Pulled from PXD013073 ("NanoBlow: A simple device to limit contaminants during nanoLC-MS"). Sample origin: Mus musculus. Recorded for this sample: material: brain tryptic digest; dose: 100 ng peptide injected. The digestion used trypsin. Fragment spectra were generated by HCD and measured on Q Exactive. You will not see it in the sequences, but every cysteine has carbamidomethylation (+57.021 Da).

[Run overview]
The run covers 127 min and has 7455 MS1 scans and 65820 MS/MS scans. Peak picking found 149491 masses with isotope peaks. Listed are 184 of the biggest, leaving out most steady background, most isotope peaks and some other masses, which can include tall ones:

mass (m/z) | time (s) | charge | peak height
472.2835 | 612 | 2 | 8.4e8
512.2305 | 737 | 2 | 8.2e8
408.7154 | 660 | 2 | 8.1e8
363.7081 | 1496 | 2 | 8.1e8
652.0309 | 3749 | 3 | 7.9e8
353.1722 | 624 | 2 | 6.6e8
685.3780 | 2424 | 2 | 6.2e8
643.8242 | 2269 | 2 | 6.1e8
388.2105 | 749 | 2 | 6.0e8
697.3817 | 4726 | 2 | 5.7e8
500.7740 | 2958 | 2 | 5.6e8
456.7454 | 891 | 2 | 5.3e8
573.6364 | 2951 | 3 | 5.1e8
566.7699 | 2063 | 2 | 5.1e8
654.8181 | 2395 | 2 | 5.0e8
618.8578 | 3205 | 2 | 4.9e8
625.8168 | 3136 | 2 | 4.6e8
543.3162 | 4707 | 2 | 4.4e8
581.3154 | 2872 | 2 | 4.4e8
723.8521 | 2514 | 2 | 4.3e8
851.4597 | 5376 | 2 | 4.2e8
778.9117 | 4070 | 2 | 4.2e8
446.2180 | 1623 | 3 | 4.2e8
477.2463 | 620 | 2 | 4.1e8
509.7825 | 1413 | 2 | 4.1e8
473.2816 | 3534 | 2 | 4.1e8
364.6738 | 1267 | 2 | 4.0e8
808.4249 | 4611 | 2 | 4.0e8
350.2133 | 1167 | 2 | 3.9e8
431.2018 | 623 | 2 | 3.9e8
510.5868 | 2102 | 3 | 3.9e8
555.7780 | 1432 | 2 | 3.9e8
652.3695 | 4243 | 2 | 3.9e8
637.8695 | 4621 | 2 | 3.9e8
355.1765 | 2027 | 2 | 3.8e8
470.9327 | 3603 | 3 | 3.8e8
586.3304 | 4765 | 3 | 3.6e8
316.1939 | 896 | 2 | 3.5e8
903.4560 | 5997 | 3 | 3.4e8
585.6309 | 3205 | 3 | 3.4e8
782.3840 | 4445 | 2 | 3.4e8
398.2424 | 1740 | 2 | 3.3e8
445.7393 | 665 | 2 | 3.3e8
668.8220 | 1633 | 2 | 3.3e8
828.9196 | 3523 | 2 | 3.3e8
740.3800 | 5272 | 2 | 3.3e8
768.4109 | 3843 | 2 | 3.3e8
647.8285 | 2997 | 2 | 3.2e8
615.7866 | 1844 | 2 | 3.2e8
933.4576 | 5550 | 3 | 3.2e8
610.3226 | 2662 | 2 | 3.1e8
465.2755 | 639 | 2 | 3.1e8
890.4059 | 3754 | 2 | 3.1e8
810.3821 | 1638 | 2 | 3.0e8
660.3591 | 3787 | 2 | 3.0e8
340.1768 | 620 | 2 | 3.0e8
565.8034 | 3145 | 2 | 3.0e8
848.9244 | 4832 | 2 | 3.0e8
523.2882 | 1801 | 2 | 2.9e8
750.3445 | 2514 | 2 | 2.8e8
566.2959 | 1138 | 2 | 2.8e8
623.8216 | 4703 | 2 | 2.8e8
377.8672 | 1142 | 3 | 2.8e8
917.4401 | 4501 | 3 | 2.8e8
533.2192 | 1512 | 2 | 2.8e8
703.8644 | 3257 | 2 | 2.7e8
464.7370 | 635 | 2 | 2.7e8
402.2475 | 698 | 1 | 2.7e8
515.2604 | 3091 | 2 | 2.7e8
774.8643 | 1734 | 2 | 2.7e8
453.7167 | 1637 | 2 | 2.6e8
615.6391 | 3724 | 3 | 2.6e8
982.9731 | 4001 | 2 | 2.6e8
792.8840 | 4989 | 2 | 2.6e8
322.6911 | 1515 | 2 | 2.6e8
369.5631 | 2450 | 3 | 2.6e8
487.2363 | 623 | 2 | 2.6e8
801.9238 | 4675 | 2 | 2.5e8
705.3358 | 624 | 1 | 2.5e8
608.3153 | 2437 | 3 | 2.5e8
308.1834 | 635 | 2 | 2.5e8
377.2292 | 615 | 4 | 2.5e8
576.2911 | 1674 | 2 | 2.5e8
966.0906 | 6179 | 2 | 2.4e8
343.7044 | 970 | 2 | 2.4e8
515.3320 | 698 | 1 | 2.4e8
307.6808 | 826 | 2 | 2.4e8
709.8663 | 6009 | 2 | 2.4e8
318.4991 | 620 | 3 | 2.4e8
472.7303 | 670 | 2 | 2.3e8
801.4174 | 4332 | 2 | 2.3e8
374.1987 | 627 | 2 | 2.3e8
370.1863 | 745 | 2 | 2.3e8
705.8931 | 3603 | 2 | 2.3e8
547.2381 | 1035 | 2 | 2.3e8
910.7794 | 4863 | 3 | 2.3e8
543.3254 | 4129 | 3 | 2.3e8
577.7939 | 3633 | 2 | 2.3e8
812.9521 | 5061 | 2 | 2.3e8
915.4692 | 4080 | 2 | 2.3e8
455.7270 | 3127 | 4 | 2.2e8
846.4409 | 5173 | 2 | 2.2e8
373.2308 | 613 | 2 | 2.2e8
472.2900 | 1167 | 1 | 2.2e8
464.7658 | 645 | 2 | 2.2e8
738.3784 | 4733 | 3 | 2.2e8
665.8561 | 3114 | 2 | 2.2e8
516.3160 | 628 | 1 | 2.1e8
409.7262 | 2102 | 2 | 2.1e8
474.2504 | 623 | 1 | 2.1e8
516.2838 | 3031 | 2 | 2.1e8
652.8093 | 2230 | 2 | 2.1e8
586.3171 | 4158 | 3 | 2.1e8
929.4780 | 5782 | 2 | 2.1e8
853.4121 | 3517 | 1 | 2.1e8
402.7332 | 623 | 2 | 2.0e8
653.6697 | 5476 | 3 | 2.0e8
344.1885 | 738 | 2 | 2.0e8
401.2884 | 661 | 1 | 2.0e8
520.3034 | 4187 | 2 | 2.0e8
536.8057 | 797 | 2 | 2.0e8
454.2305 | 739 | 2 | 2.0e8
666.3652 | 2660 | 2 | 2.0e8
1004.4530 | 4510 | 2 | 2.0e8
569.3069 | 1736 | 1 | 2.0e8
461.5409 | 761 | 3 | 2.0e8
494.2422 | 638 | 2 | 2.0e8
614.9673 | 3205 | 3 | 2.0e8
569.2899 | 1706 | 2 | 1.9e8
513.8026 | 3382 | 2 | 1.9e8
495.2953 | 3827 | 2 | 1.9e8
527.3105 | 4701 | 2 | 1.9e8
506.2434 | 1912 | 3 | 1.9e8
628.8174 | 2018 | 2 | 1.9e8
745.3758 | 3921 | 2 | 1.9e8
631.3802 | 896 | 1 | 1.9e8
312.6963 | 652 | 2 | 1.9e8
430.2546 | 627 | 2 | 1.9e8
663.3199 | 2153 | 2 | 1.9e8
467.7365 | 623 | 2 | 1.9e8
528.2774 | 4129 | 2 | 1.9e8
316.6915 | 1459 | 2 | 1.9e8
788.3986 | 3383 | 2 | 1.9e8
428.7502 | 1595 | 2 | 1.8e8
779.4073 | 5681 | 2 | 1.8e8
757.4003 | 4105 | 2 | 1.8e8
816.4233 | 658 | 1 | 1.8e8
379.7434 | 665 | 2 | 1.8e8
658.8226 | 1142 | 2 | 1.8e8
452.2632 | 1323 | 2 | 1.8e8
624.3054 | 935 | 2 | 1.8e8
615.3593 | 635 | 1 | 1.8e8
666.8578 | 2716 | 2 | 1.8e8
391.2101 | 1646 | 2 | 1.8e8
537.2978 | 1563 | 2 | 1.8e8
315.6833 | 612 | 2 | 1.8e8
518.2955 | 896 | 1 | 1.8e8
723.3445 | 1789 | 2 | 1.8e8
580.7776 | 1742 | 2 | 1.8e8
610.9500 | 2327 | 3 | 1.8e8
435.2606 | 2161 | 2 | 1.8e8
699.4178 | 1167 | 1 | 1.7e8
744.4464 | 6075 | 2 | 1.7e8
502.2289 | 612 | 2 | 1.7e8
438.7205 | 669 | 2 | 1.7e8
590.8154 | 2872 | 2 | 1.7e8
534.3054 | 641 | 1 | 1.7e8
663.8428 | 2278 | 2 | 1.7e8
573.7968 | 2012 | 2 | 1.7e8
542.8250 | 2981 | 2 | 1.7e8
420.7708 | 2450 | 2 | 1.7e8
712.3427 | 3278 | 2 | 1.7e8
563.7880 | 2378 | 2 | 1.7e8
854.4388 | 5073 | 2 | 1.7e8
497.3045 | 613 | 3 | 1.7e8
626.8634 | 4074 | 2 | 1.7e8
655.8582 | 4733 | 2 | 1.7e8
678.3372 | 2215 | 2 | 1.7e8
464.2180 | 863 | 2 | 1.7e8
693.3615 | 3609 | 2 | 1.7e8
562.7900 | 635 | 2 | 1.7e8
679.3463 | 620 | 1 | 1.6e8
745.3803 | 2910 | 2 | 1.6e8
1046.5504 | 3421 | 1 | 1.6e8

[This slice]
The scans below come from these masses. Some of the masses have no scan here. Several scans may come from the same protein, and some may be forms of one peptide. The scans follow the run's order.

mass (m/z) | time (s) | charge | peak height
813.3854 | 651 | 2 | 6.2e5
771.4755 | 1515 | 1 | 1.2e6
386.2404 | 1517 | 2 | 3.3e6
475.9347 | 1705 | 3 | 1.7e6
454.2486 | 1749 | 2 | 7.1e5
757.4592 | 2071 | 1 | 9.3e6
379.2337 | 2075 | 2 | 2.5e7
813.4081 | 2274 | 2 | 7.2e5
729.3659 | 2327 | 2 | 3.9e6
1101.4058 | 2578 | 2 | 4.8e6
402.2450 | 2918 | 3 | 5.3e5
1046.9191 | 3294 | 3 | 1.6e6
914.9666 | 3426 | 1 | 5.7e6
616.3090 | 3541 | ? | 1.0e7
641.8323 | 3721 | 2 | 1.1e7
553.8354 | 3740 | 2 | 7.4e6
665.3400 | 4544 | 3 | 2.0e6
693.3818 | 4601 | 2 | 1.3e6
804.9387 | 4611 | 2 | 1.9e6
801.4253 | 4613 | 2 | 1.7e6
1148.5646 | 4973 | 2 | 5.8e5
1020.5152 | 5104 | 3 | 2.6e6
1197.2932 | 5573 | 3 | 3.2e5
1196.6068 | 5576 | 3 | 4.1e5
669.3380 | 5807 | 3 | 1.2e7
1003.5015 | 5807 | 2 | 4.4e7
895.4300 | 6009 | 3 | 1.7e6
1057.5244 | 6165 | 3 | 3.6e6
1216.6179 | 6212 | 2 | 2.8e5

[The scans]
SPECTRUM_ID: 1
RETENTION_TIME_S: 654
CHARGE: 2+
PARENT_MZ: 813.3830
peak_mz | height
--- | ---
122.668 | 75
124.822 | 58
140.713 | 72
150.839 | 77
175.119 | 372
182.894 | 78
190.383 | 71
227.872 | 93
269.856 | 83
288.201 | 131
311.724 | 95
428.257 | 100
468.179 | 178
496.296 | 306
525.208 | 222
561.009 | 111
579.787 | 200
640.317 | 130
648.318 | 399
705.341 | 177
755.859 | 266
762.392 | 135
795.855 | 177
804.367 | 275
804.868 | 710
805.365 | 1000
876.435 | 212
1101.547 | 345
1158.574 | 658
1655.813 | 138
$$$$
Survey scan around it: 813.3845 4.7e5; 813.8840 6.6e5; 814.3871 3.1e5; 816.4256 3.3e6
Proposed sequence: DTNHGPQNHEAHLR
ID confidence: very high
From: Cytosolic 10-formyltetrahydrofolate dehydrogenase (Aldh1l1, Q8R0Y6)
Marked peaks:
175.119	y1
288.201	y2
496.296	y4
762.392	y6
876.435	y7
1101.547	y9
1158.574	y10
579.787	y10++
648.318	y11++
705.341	y12++
755.859	y13++
468.179	b4
525.208	b5
804.367	precursor-H2O++
804.868	precursor-NH3++
805.365	precursor-NH3++ 13C

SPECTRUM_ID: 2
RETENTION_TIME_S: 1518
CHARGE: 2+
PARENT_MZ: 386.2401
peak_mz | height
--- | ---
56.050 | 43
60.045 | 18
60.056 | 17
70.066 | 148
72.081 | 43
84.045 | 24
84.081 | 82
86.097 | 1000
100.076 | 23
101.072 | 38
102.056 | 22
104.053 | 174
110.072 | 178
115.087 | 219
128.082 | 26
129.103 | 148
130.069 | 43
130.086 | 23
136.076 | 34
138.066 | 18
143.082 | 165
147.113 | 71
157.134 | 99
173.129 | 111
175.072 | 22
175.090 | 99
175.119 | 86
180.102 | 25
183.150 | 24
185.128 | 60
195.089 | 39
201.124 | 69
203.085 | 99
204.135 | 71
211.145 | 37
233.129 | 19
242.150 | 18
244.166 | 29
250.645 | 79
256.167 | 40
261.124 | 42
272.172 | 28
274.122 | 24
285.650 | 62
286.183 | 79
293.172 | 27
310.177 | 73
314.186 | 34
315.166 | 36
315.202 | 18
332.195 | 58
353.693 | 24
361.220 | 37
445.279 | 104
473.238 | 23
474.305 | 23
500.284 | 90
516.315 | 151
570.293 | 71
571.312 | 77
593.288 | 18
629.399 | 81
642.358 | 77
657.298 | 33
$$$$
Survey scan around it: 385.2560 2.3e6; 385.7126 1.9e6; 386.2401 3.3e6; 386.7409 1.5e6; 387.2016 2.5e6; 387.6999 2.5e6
Proposed sequence: AALAIQGK
ID confidence: very high
From: Purkinje cell protein 4-like protein 1 (Pcp4l1, Q6W8Q3)
Marked peaks:
147.113	y1
204.135	y2
332.195	y3
445.279	y4
516.315	y5
629.399	y6
315.202	y6++
143.082	b2
256.167	b3
129.103	y1-H2O
130.086	y1-NH3
315.166	y3-NH3
115.087	a2
157.134	int AL-CO
185.128	int AL
242.150	int IQ
84.045	Imm-Q-NH3
84.081	Imm-K-NH3
86.097	Imm-L/I
101.072	Imm-Q

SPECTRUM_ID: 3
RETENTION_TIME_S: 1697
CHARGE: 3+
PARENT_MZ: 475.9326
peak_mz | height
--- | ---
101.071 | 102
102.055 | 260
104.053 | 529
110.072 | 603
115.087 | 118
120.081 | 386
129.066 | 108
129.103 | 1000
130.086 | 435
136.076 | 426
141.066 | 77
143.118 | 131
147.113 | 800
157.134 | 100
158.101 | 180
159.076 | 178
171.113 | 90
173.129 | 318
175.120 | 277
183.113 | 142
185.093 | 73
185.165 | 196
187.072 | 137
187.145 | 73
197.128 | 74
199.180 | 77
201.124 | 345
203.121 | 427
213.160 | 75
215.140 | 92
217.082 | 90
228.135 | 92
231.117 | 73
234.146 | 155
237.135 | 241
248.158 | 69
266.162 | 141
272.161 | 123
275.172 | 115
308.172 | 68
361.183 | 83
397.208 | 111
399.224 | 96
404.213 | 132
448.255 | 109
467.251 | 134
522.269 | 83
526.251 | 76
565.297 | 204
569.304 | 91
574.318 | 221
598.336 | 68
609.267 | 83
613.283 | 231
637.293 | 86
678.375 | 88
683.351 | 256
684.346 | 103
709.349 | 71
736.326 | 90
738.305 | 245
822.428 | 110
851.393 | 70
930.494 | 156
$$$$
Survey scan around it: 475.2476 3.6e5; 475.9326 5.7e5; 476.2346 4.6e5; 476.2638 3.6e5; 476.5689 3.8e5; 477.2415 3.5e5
Proposed sequence: MVHKPSGQIMAVK
ID confidence: high
From: Dual specificity mitogen-activated protein kinase kinase 4 (Map2k4, P47809)
Marked peaks:
147.113	y1
448.255	y4
598.336	y11++
399.224	y11+++
231.117	b2
129.103	y1-H2O
130.086	y1-NH3
203.121	a2
101.071	Imm-Q
104.053	Imm-M
110.072	Imm-H

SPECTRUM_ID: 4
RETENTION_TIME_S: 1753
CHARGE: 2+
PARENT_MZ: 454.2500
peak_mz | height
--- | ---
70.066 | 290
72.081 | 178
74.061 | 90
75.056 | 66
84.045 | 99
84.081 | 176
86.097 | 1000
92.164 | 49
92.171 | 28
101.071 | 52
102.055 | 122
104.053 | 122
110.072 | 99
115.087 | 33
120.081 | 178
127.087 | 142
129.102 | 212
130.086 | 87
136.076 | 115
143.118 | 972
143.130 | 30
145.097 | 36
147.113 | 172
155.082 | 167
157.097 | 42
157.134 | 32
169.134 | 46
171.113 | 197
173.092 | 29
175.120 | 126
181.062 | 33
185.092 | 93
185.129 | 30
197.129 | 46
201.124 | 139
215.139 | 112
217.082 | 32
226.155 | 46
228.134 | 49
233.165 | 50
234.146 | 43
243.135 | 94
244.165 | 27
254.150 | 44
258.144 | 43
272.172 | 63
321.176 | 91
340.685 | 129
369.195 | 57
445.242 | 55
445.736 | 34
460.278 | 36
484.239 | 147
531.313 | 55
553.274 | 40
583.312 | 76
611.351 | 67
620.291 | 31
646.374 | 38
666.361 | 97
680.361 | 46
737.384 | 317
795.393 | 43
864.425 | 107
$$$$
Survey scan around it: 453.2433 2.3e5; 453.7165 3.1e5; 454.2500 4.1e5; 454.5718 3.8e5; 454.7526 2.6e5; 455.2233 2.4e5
Proposed sequence: GIGPVYSSK
ID confidence: very high
From: Adenylosuccinate synthetase isozyme 2 (Adss2, P46664)
Marked peaks:
147.113	y1
234.146	y2
321.176	y3
484.239	y4
583.312	y5
680.361	y6
340.685	y6++
737.384	y7
369.195	y7++
171.113	b2
228.134	b3
129.102	y1-H2O
130.086	y1-NH3
143.118	a2
445.242	precursor-H2O++
445.736	precursor-NH3++
127.087	int GP-CO
155.082	int GP
169.134	int PV-CO
197.129	int PV
254.150	int GPV
70.066	Imm-P
72.081	Imm-V
84.081	Imm-K-NH3
86.097	Imm-L/I
136.076	Imm-Y

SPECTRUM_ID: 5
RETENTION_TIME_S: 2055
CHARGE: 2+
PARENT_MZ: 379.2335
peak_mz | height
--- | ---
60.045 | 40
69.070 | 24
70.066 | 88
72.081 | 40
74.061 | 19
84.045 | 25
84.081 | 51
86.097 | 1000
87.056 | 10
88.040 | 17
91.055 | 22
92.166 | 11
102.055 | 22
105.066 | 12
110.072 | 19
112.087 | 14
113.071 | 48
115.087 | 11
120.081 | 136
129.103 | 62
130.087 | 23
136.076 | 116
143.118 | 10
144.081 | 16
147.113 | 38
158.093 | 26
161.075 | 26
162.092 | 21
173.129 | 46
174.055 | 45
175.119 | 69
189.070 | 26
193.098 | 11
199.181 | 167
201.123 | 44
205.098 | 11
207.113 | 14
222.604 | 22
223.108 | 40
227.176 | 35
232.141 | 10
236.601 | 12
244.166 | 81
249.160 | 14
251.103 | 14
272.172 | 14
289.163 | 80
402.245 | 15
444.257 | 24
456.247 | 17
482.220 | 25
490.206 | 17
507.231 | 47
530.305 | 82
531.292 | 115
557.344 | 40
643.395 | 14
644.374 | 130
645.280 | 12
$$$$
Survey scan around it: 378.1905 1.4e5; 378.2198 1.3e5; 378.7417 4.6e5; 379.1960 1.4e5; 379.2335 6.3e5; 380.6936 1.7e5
Proposed sequence: ISLATPR
ID confidence: very high
From: Neurobeachin (Nbea, Q9EPN1) (or a close relative)
Marked peaks:
175.119	y1
272.172	y2
444.257	y4
557.344	y5
644.374	y6
201.123	b2
158.093	y1-NH3
173.129	a2
60.045	Imm-S
70.066	Imm-P
74.061	Imm-T
86.097	Imm-L/I
112.087	Imm-R-NH3

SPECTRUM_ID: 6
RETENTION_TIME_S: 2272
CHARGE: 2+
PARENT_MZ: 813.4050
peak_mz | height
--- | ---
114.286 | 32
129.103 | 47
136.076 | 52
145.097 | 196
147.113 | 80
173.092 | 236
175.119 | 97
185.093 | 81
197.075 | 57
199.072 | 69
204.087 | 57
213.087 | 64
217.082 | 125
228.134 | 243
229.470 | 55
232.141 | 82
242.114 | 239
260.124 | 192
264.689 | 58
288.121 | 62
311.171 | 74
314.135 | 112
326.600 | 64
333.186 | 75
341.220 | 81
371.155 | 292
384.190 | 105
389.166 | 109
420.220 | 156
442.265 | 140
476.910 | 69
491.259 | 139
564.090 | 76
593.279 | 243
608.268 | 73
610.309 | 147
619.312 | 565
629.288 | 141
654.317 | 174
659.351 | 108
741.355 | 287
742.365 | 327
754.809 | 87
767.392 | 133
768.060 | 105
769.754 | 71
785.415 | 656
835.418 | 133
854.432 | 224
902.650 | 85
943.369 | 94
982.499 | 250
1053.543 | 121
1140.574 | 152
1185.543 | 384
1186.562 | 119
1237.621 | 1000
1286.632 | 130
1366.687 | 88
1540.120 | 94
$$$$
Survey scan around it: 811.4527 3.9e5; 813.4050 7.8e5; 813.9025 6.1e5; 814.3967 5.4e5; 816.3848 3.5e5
Proposed sequence: TASEPSAQLSYASTGR
ID confidence: high
From: Exocyst complex component 4 (Exoc4, O35382)
Marked peaks:
175.119	y1
232.141	y2
333.186	y3
420.220	y4
491.259	y5
654.317	y6
741.355	y7
854.432	y8
982.499	y9
1053.543	y10
1140.574	y11
1237.621	y12
619.312	y12++
173.092	b2
260.124	b3
389.166	b4
610.309	y12-H2O++
242.114	b3-H2O
371.155	b4-H2O
145.097	a2
185.093	int PS
199.072	int SE-H2O
217.082	int SE
288.121	int ASE
314.135	int SEP
384.190	int PSAQ
136.076	Imm-Y

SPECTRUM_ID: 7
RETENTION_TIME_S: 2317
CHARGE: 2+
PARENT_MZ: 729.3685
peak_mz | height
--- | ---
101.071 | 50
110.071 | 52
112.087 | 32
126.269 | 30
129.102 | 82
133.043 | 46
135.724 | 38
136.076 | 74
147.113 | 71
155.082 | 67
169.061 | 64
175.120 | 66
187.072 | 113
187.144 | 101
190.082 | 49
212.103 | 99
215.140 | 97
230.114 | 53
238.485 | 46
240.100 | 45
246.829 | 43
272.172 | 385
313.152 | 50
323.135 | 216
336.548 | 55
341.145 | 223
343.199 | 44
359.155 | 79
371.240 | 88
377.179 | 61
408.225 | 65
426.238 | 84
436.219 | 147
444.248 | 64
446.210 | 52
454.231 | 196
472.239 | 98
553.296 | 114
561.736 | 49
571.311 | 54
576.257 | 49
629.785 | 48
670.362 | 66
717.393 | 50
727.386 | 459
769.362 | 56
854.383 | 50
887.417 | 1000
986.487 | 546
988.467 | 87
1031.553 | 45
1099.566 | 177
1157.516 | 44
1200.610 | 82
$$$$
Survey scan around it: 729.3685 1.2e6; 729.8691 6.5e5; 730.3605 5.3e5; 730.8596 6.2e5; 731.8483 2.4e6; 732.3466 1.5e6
Proposed sequence: EGATLVCGGNQVPR
ID confidence: very high
From: Cytosolic 10-formyltetrahydrofolate dehydrogenase (Aldh1l1, Q8R0Y6)
Marked peaks:
175.120	y1
272.172	y2
371.240	y3
670.362	y6
727.386	y7
887.417	y8
986.487	y9
1099.566	y10
1200.610	y11
187.072	b2
359.155	b4
472.239	b5
571.311	b6
169.061	b2-H2O
240.100	b3-H2O
341.145	b4-H2O
454.231	b5-H2O
553.296	b6-H2O
230.114	a3
444.248	a5
187.144	int TL-CO
215.140	int TL
343.199	int GATL
101.071	Imm-Q
112.087	Imm-R-NH3
133.043	Imm-C(cam)

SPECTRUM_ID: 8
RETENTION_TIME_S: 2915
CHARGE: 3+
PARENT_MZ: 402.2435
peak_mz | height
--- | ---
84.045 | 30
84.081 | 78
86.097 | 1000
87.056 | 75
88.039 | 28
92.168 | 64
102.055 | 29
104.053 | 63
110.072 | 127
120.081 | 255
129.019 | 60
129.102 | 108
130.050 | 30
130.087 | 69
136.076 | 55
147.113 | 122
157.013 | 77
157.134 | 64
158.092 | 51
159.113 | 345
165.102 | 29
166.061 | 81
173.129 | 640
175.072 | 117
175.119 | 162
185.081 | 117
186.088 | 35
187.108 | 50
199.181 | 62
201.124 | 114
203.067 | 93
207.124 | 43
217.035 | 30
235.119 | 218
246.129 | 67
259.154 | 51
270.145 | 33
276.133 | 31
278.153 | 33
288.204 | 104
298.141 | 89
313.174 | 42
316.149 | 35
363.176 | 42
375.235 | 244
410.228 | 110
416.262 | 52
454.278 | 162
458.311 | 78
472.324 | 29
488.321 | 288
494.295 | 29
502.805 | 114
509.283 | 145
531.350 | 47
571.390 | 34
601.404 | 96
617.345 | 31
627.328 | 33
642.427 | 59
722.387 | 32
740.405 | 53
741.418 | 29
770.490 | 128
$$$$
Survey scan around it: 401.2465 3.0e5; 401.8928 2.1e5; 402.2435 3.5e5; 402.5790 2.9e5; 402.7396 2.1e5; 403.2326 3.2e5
Proposed sequence: SLPHQLLLQR
ID confidence: very high
From: SH3 and multiple ankyrin repeat domains protein 3 (Shank3, Q4ACU6)
Marked peaks:
175.119	y1
416.262	y3
642.427	y5
770.490	y6
454.278	y7++
502.805	y8++
201.124	b2
158.092	y1-NH3
494.295	y8-NH3++
173.129	a2
363.176	int PHQ
84.045	Imm-Q-NH3
86.097	Imm-L/I
110.072	Imm-H

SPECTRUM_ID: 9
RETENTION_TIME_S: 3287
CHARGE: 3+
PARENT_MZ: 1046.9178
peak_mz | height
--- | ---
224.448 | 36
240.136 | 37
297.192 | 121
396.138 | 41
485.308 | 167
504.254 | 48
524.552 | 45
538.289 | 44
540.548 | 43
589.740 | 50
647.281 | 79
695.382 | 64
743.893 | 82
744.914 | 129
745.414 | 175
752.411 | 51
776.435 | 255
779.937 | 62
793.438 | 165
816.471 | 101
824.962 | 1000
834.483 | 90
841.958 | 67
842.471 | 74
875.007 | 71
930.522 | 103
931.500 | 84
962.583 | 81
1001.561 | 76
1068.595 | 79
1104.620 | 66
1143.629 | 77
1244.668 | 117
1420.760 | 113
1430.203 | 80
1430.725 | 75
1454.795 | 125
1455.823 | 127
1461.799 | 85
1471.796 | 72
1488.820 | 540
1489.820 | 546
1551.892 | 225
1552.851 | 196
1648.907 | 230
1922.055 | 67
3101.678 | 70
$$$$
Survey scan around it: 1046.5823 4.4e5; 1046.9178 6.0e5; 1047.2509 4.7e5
Proposed sequence: PAKPQLAQKPSQDVPPPITAAAGGPPHPQLK picked at isotope +2
ID confidence: high
Marked peaks:
485.308	y4
816.471	y7
930.522	y9
1001.561	y10
1143.629	y12
1244.668	y13
1454.795	y15
776.435	y16++
1648.907	y17
824.962	y17++
1420.760	y28++
297.192	b3
834.483	b8
962.583	b9
695.382	b13++
1488.820	b14
744.914	b14++
793.438	b15++
841.958	b16++
1068.595	b21++
1471.796	b14-NH3
745.414	b14++ 13C
1489.820	b14 13C

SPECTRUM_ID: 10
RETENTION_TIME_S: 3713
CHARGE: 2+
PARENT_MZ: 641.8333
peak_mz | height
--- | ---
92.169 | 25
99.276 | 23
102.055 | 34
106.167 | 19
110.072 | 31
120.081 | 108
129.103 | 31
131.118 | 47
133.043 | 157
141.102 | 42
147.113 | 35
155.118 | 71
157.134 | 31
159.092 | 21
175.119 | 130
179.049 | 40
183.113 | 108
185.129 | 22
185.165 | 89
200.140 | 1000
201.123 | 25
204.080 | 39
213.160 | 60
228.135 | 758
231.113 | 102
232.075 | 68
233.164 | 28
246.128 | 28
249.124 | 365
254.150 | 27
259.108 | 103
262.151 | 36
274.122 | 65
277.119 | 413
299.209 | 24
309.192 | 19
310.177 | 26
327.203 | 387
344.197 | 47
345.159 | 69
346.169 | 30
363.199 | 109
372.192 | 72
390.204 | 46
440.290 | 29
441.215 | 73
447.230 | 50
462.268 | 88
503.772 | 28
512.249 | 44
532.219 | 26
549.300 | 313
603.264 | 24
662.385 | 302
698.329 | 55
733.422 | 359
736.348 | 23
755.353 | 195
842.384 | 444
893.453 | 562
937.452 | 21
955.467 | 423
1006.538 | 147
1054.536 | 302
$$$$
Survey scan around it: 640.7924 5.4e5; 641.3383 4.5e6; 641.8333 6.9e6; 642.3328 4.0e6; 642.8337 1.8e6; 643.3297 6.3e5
Proposed sequence: EFICALSVTSR
ID confidence: very high
From: Hippocalcin-like protein 4 (Hpcal4, Q8BGZ1)
Marked peaks:
175.119	y1
262.151	y2
363.199	y3
462.268	y4
549.300	y5
662.385	y6
733.422	y7
893.453	y8
447.230	y8++
1006.538	y9
503.772	y9++
277.119	b2
390.204	b3
346.169	y3-NH3
259.108	b2-H2O
372.192	b3-H2O
532.219	b4-H2O
603.264	b5-H2O
102.055	a1
249.124	a2
345.159	int ICA
120.081	Imm-F
133.043	Imm-C(cam)

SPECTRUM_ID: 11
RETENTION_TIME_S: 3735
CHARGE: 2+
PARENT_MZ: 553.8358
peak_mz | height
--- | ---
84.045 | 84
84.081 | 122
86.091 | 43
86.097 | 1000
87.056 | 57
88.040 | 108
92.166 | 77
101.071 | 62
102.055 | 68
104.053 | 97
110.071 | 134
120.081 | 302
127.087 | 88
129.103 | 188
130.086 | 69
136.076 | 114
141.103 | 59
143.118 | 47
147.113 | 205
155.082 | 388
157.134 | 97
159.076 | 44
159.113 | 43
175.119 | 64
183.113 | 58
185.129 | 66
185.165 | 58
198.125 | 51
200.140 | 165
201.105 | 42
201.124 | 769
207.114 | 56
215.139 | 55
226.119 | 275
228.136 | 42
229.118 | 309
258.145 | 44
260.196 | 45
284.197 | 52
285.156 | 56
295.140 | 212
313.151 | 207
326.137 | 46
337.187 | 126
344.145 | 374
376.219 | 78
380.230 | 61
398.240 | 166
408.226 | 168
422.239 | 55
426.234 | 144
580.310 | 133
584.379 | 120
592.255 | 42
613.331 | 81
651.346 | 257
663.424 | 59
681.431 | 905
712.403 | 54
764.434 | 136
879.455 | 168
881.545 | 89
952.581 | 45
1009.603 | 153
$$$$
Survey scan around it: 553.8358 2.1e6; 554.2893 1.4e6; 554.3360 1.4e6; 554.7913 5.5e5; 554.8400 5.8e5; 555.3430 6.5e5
Proposed sequence: PGASLPPLNLK
ID confidence: high
Marked peaks:
147.113	y1
260.196	y2
584.379	y5
681.431	y6
881.545	y8
952.581	y9
1009.603	y10
155.082	b2
226.119	b3
313.151	b4
426.234	b5
129.103	y1-H2O
130.086	y1-NH3
295.140	b4-H2O
408.226	b5-H2O
127.087	a2
198.125	a3
285.156	a4
398.240	a5
159.076	int AS
183.113	int SL-H2O
200.140	int LN-CO
201.124	int SL
228.136	int LN
422.239	int PPLN
84.081	Imm-K-NH3
86.097	Imm-L/I
87.056	Imm-N

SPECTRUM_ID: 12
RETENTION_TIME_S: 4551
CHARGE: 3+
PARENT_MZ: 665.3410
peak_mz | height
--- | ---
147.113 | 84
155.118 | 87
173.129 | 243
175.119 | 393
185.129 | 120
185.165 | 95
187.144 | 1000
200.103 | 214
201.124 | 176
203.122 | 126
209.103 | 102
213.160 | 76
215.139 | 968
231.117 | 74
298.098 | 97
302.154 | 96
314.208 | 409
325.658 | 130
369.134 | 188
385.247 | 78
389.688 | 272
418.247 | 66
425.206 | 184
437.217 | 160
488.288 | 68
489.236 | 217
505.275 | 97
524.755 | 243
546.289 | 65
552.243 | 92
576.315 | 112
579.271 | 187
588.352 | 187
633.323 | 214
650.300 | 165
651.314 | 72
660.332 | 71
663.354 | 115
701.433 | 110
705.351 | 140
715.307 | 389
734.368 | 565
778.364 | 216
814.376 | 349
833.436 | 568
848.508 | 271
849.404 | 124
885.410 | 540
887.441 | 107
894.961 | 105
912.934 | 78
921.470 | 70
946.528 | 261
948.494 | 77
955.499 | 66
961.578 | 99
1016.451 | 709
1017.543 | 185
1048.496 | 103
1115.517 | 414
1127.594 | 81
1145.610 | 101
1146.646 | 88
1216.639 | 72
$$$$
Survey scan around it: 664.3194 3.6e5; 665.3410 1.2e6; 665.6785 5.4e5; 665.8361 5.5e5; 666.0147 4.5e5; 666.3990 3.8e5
Proposed sequence: CHAPLAQAQALVTSELER
ID confidence: very high
From: Protein FAM136A (Fam136a, Q9CR98)
Marked peaks:
175.119	y1
546.289	y4
633.323	y5
734.368	y6
833.436	y7
946.528	y8
1145.610	y10
298.098	b2
369.134	b3
579.271	b5
650.300	b6
325.658	b6++
778.364	b7
389.688	b7++
849.404	b8
425.206	b8++
489.236	b9++
1048.496	b10
524.755	b10++
1127.594	y10-H2O
385.247	int ALVT
Further peaks fit a co-eluting peptide: TLVMAVYDFDR (2+, m/z 665.33): b2 215.139, b3 314.208, y3 437.217, y4 552.243, y5 715.307, y6 814.376, y7 885.410, y8 1016.451, y9 1115.517

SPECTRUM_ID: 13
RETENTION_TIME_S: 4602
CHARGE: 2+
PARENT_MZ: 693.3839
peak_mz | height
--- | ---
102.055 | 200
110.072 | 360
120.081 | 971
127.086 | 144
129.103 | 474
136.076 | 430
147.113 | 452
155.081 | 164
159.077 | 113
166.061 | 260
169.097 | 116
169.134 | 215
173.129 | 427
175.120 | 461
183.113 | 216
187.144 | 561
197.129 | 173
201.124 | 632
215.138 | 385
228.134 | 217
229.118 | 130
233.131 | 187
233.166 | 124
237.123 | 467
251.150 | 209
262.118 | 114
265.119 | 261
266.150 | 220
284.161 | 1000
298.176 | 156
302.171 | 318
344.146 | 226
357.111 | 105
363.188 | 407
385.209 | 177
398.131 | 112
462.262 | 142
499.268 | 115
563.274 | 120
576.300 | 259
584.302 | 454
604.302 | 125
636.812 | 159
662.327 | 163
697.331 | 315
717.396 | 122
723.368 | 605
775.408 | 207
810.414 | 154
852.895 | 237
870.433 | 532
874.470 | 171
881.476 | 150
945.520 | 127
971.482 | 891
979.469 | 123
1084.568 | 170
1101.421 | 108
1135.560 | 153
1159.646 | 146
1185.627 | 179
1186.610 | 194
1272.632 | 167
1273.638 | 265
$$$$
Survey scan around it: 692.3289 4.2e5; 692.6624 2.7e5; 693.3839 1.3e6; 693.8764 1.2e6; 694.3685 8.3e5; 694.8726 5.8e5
Proposed sequence: ISTLTFFNVSEK
ID confidence: high
From: Opioid binding protein/cell adhesion molecule-like (Opcml, G5E8G3)
Marked peaks:
147.113	y1
363.188	y3
462.262	y4
576.300	y5
723.368	y6
870.433	y7
971.482	y8
1084.568	y9
1185.627	y10
1272.632	y11
201.124	b2
302.171	b3
129.103	y1-H2O
584.302	y10-H2O++
183.113	b2-H2O
284.161	b3-H2O
173.129	a2
187.144	int TL-CO
197.129	int TL-H2O
215.138	int TL
262.118	int FN
102.055	Imm-E
120.081	Imm-F

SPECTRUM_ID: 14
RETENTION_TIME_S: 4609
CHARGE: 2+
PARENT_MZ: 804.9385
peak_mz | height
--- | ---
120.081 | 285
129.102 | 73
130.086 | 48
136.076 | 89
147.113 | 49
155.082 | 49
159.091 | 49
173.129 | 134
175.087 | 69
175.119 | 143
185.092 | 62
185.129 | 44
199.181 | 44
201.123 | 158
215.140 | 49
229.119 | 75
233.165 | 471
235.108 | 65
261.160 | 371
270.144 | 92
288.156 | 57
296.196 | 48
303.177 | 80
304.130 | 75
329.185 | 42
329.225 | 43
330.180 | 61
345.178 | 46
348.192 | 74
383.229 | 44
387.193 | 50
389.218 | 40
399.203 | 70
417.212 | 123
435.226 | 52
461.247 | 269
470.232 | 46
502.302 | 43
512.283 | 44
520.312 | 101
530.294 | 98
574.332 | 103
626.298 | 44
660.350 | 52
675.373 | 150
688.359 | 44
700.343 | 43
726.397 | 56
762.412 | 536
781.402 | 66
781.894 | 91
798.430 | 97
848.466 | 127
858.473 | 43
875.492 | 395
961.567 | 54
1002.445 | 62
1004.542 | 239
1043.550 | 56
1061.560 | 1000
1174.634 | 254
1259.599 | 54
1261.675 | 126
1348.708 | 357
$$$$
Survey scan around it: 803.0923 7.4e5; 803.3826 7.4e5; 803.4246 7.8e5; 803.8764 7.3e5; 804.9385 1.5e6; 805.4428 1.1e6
Proposed sequence: LFSSLGELSTISAQR
ID confidence: very high
From: SH3 and multiple ankyrin repeat domains protein 3 (Shank3, Q4ACU6)
Marked peaks:
175.119	y1
303.177	y2
461.247	y4
574.332	y5
675.373	y6
762.412	y7
875.492	y8
1004.542	y9
1061.560	y10
1174.634	y11
1261.675	y12
1348.708	y13
261.160	b2
348.192	b3
435.226	b4
858.473	y8-NH3
1043.550	y10-H2O
330.180	b3-H2O
417.212	b4-H2O
530.294	b5-H2O
233.165	a2
173.129	int SL-CO
201.123	int SL
215.140	int TI
235.108	int FS
270.144	int SSL-H2O
288.156	int SSL
345.178	int SSLG
120.081	Imm-F

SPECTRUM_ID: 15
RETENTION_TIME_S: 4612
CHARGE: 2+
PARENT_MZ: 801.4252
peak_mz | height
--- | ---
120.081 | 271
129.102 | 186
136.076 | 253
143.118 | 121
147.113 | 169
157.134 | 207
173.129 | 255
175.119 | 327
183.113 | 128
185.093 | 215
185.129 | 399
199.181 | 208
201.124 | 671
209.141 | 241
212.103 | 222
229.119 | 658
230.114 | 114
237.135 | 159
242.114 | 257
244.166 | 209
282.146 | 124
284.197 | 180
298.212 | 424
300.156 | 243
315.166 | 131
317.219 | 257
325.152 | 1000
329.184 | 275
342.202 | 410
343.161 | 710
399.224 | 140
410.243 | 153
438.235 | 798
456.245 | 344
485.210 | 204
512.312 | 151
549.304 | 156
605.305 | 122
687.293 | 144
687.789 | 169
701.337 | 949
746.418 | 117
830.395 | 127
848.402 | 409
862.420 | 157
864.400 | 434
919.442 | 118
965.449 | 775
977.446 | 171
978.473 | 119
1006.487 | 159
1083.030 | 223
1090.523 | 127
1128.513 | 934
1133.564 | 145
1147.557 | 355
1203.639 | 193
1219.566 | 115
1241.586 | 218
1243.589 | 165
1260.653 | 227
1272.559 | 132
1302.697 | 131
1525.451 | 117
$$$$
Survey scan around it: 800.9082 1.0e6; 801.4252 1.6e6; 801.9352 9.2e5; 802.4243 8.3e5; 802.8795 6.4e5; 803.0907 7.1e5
Proposed sequence: DIILGLEYLHCQK
ID confidence: very high
From: Calcium/calmodulin-dependent protein kinase kinase 1 (Camkk1, Q8VBY2)
Marked peaks:
147.113	y1
848.402	y6
977.446	y7
1090.523	y8
1147.557	y9
1260.653	y10
229.119	b2
342.202	b3
512.312	b5
129.102	y1-H2O
1243.589	y10-NH3
201.124	a2
282.146	int GLE-H2O
284.197	int ILG
300.156	int GLE
136.076	Imm-Y

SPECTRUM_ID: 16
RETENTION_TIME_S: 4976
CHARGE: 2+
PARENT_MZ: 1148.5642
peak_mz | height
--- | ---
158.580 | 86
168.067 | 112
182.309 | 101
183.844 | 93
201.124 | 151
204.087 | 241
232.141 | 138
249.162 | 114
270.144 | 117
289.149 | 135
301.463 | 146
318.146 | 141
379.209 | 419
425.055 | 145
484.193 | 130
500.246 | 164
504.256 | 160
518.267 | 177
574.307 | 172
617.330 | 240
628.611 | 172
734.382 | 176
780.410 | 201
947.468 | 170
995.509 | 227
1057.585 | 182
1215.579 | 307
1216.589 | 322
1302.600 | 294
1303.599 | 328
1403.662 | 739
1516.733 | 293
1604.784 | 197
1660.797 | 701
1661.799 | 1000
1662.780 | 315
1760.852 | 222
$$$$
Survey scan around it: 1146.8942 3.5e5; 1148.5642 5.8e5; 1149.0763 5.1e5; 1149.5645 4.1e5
Proposed sequence: LSFTSVGSITSGYSQSSQVFGR picked at isotope +1
ID confidence: moderate
From: Neurofilament light polypeptide (Nefl, P08551), if the peptide is right
Marked peaks:
232.141	y2
379.209	y3
780.410	y7
995.509	y9
1215.579	y11
1302.600	y12
1403.662	y13
1516.733	y14
1660.797	y16
201.124	b2
518.267	b5-H2O
617.330	b6-H2O
1216.589	y11 13C
1303.599	y12 13C
1661.799	y16 13C

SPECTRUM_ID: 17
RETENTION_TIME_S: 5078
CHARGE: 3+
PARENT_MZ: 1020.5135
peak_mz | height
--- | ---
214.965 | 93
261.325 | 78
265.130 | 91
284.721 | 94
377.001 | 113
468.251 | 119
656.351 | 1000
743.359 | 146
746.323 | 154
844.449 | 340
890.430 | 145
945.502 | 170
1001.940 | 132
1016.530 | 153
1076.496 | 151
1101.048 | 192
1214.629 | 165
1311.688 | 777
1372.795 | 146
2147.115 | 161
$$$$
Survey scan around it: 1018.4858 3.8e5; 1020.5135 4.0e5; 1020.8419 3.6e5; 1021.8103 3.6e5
Proposed sequence: DSATLEEIPLTQTSDFPPTATPASAQTAAK
ID confidence: low
From: Protocadherin 1 (Pcdh1, F7BJK1), if the peptide is right
Marked peaks:
844.449	y9
945.502	y10
1016.530	y11
1214.629	y13
1311.688	y14
656.351	y14++
1101.048	y22++
746.323	b7

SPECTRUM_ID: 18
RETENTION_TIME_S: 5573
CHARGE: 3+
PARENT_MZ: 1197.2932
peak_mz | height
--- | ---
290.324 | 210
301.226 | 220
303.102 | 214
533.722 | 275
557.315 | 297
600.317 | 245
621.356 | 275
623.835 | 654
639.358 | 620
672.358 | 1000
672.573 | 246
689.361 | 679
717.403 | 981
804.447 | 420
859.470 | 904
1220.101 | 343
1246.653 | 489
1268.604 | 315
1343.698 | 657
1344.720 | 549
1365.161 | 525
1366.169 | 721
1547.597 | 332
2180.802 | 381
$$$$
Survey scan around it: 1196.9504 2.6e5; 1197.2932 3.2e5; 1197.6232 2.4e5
Proposed sequence: GIPPPPQTAPPPPPAPYYFDSGPPPTFSPPPPPGR picked at isotope +2
ID confidence: low
From: SH3 and multiple ankyrin repeat domains protein 3 (Shank3, Q4ACU6), if the peptide is right
Marked peaks:
717.403	y7
804.447	y8
1246.653	y12
623.835	y12++
1343.698	y13
672.358	y13++
1365.161	y26++
859.470	b9
1344.720	b14

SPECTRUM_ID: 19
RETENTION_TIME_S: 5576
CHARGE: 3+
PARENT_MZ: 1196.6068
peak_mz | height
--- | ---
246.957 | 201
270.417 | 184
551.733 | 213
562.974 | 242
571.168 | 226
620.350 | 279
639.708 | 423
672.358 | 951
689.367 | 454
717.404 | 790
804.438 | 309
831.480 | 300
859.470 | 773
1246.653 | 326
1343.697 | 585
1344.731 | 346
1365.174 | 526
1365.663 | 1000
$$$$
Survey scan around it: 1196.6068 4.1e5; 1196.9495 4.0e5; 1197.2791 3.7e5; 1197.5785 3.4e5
Proposed sequence: GIPPPPQTAPPPPPAPYYFDSGPPPTFSPPPPPGR
ID confidence: low
From: SH3 and multiple ankyrin repeat domains protein 3 (Shank3, Q4ACU6), if the peptide is right
Marked peaks:
620.350	y6
717.404	y7
804.438	y8
1246.653	y12
1343.697	y13
672.358	y13++
1365.174	y26++
859.470	b9
1344.731	b14

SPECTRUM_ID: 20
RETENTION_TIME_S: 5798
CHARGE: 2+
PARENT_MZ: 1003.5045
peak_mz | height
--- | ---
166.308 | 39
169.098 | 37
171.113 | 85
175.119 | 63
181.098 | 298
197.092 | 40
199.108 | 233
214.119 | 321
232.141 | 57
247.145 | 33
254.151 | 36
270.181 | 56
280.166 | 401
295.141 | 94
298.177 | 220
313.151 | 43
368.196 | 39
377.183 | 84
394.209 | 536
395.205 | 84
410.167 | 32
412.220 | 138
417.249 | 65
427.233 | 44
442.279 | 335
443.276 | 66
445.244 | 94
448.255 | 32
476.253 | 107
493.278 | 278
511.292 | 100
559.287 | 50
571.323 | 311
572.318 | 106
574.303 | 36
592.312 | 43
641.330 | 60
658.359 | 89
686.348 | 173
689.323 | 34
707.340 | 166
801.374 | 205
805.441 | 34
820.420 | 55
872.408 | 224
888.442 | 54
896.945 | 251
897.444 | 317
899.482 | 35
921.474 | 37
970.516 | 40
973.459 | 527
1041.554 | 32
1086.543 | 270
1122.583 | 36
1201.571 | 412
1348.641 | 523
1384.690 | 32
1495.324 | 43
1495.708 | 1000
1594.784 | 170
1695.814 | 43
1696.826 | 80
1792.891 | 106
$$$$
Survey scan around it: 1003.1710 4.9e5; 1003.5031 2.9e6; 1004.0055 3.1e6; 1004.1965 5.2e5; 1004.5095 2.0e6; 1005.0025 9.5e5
Proposed sequence: VNPTVFFDITADDEPLGR
ID confidence: very high
From: Peptidyl-prolyl cis-trans isomerase A (Ppia, P17742)
Marked peaks:
175.119	y1
232.141	y2
442.279	y4
571.323	y5
686.348	y6
801.374	y7
872.408	y8
973.459	y9
1086.543	y10
1201.571	y11
1348.641	y12
1495.708	y13
1594.784	y14
1695.814	y15
1792.891	y16
896.945	y16++
214.119	b2
412.220	b4
511.292	b5
658.359	b6
197.092	b2-NH3
394.209	b4-H2O
493.278	b5-H2O
641.330	b6-NH3
171.113	int LG
181.098	int PT-H2O
199.108	int PT
247.145	int VF
280.166	int PTV-H2O
295.141	int NPT-H2O
298.177	int PTV
313.151	int NPT
445.244	int PTVF
592.312	int PTVFF
707.340	int PTVFFD
897.444	y16++ 13C
1696.826	y15 13C

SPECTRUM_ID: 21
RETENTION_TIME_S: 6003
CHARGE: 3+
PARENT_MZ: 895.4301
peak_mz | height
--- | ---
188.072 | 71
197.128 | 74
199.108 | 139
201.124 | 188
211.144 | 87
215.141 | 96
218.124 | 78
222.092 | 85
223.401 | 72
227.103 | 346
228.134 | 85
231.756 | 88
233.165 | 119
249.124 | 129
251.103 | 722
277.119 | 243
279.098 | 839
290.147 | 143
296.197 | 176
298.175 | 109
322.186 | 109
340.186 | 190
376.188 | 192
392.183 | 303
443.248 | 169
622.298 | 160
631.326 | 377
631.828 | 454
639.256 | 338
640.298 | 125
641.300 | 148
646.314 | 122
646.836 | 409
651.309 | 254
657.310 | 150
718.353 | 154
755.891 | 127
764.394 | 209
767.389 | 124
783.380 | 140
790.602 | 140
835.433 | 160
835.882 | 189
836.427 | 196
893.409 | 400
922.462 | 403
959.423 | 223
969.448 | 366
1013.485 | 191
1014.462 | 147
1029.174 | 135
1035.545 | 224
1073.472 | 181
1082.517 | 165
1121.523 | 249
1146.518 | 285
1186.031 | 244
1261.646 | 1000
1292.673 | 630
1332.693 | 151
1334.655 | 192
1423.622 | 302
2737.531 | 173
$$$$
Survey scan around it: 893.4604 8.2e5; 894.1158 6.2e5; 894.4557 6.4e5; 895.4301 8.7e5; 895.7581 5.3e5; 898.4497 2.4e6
Proposed sequence: LSLESEGANEGATAAPELSALEEAFR + a sodium ion in place of a proton (+21.982 Da) (site open)
ID confidence: low
From: Tubulin polymerization-promoting protein (Tppp, Q7TQD2), if the peptide is right
Marked peaks:
322.186	y2
651.309	y5
764.394	y6
835.433	y7
922.462	y8
1035.545	y9
1261.646	y11
631.326	y11++
1332.693	y12
1013.485	y20++
1121.523	y22++
1186.031	y23++
201.124	b2
443.248	b4
1423.622	b15
296.197	b3-H2O
340.186	int PEL
631.828	y11++ 13C

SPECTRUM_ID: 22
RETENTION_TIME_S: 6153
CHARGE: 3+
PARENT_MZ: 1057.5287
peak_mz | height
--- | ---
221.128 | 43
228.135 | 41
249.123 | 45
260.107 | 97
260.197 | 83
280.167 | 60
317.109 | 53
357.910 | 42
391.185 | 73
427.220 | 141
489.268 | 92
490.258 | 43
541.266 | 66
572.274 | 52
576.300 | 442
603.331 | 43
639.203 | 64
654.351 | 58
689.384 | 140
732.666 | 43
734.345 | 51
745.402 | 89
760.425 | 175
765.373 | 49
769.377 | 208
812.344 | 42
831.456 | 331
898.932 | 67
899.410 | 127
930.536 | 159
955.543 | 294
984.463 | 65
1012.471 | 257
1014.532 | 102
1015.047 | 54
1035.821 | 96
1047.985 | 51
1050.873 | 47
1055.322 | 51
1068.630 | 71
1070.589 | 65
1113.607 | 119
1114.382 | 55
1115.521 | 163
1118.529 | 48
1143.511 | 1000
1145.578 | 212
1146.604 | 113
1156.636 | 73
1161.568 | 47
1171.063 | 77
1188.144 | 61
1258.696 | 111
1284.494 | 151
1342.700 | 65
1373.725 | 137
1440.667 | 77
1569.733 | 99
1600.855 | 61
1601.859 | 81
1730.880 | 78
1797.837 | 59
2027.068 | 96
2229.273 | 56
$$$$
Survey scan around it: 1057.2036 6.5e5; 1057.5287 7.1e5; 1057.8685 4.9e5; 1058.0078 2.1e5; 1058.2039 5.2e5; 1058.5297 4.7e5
Proposed sequence: RSYSSSSGSLMPSLEN(deam)LDLSQVAAISNDLK
ID confidence: low
Runners-up: RSYSSSSGSLMPSLENLDLSQVAAISNDLK picked at isotope +1 [very low]
A deamidated peptide is hard to tell from a heavier isotope of the unmodified one.
From: Neurofilament light polypeptide (Nefl, P08551), if the peptide is right
Marked peaks, taking the likeliest candidate:
260.197	y2
489.268	y4
576.300	y5
689.384	y6
760.425	y7
831.456	y8
930.536	y9
1258.696	y12
1373.725	y13
1601.859	y15
1730.880	y16
1014.532	y19++
812.344	b8
1012.471	b10
1143.511	b11
1440.667	b14
1569.733	b15
1797.837	b17
899.410	b17++
1047.985	b20-H2O++
1161.568	b22-H2O++
1115.521	a11
228.135	int QV
317.109	int SND
427.220	int PSLE

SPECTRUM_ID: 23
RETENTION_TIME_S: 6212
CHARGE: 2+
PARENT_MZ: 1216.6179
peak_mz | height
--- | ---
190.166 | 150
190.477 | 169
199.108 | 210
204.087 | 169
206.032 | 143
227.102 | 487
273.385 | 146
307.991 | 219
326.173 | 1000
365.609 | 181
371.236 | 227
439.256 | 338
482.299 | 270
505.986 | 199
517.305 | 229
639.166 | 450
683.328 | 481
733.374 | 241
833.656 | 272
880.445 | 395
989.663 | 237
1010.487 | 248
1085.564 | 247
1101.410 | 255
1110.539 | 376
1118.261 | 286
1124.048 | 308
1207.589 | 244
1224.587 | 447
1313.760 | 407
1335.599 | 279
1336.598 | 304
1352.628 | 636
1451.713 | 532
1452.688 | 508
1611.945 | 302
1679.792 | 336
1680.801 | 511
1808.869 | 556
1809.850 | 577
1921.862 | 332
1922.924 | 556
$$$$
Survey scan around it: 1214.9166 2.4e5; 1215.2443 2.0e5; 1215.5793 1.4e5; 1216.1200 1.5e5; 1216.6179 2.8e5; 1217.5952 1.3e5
Proposed sequence: LAPEVLEDLVQNTEFSEQELK picked at isotope +1
ID confidence: very low
Runners-up: LAPEVLEDLVQ(deam)NTEFSEQELK [very low]; LAPEVLEDLVQN(deam)TEFSEQELK [very low]
From: Hippocalcin-like protein 4 (Hpcal4, Q8BGZ1), if the peptide is right
Marked peaks, taking the likeliest candidate:
517.305	y4
733.374	y6
880.445	y7
1110.539	y9
1224.587	y10
1352.628	y11
1451.713	y12
1679.792	y14
1808.869	y15
1124.048	y19++
371.236	y3-H2O
1335.599	y11-NH3
1207.589	precursor-NH3++
326.173	int PEV
439.256	int PEVL
683.328	int PEVLED
1336.598	y11-NH3 13C
1680.801	y14 13C

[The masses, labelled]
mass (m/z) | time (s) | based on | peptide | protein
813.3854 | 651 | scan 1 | DTNHGPQNHEAHLR | Aldh1l1
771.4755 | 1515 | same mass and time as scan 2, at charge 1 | AALAIQGK | Pcp4l1
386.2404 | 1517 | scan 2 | AALAIQGK | Pcp4l1
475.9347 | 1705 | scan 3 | MVHKPSGQIMAVK | Map2k4
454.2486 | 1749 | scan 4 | GIGPVYSSK | Adss2
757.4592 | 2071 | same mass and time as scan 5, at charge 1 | ISLATPR | Nbea (or a close relative)
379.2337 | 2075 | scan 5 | ISLATPR | Nbea (or a close relative)
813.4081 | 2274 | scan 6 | TASEPSAQLSYASTGR | Exoc4
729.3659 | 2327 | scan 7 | EGATLVCGGNQVPR | Aldh1l1
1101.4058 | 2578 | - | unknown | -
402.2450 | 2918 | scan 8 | SLPHQLLLQR | Shank3
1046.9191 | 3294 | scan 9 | PAKPQLAQKPSQDVPPPITAAAGGPPHPQLK picked at isotope +2 | -
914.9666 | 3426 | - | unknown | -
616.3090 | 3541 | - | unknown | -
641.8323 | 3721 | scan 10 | EFICALSVTSR | Hpcal4
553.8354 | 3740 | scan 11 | PGASLPPLNLK | -
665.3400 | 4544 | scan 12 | CHAPLAQAQALVTSELER | Fam136a
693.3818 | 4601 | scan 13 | ISTLTFFNVSEK | Opcml
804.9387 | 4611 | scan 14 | LFSSLGELSTISAQR | Shank3
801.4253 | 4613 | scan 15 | DIILGLEYLHCQK | Camkk1
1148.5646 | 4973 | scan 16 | LSFTSVGSITSGYSQSSQVFGR picked at isotope +1 (uncertain) | Nefl, if the peptide is right
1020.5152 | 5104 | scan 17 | DSATLEEIPLTQTSDFPPTATPASAQTAAK (uncertain) | Pcdh1, if the peptide is right
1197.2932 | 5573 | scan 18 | GIPPPPQTAPPPPPAPYYFDSGPPPTFSPPPPPGR picked at isotope +2 (uncertain) | Shank3, if the peptide is right
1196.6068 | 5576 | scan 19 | GIPPPPQTAPPPPPAPYYFDSGPPPTFSPPPPPGR (uncertain) | Shank3, if the peptide is right
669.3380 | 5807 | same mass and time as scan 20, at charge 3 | VNPTVFFDITADDEPLGR | Ppia
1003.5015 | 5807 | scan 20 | VNPTVFFDITADDEPLGR | Ppia
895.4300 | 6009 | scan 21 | LSLESEGANEGATAAPELSALEEAFR + a sodium ion in place of a proton (+21.982 Da) (site open) (only a guess) | Tppp, if the peptide is right
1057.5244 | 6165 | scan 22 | RSYSSSSGSLMPSLEN(deam)LDLSQVAAISNDLK (only a guess) | Nefl, if the peptide is right
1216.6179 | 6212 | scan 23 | LAPEVLEDLVQNTEFSEQELK picked at isotope +1 (only a guess) | Hpcal4, if the peptide is right

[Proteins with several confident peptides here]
- Scans 1 and 7: 2 peptides of Cytosolic 10-formyltetrahydrofolate dehydrogenase (Aldh1l1, Q8R0Y6). These scans cover residues 743-756 and 768-781 of its 902 residues.
- Scans 8 and 14: 2 peptides of SH3 and multiple ankyrin repeat domains protein 3 (Shank3, Q4ACU6). These scans cover residues 394-403 and 1536-1550 of its 1730 residues. Scans 18 and 19 may belong here too.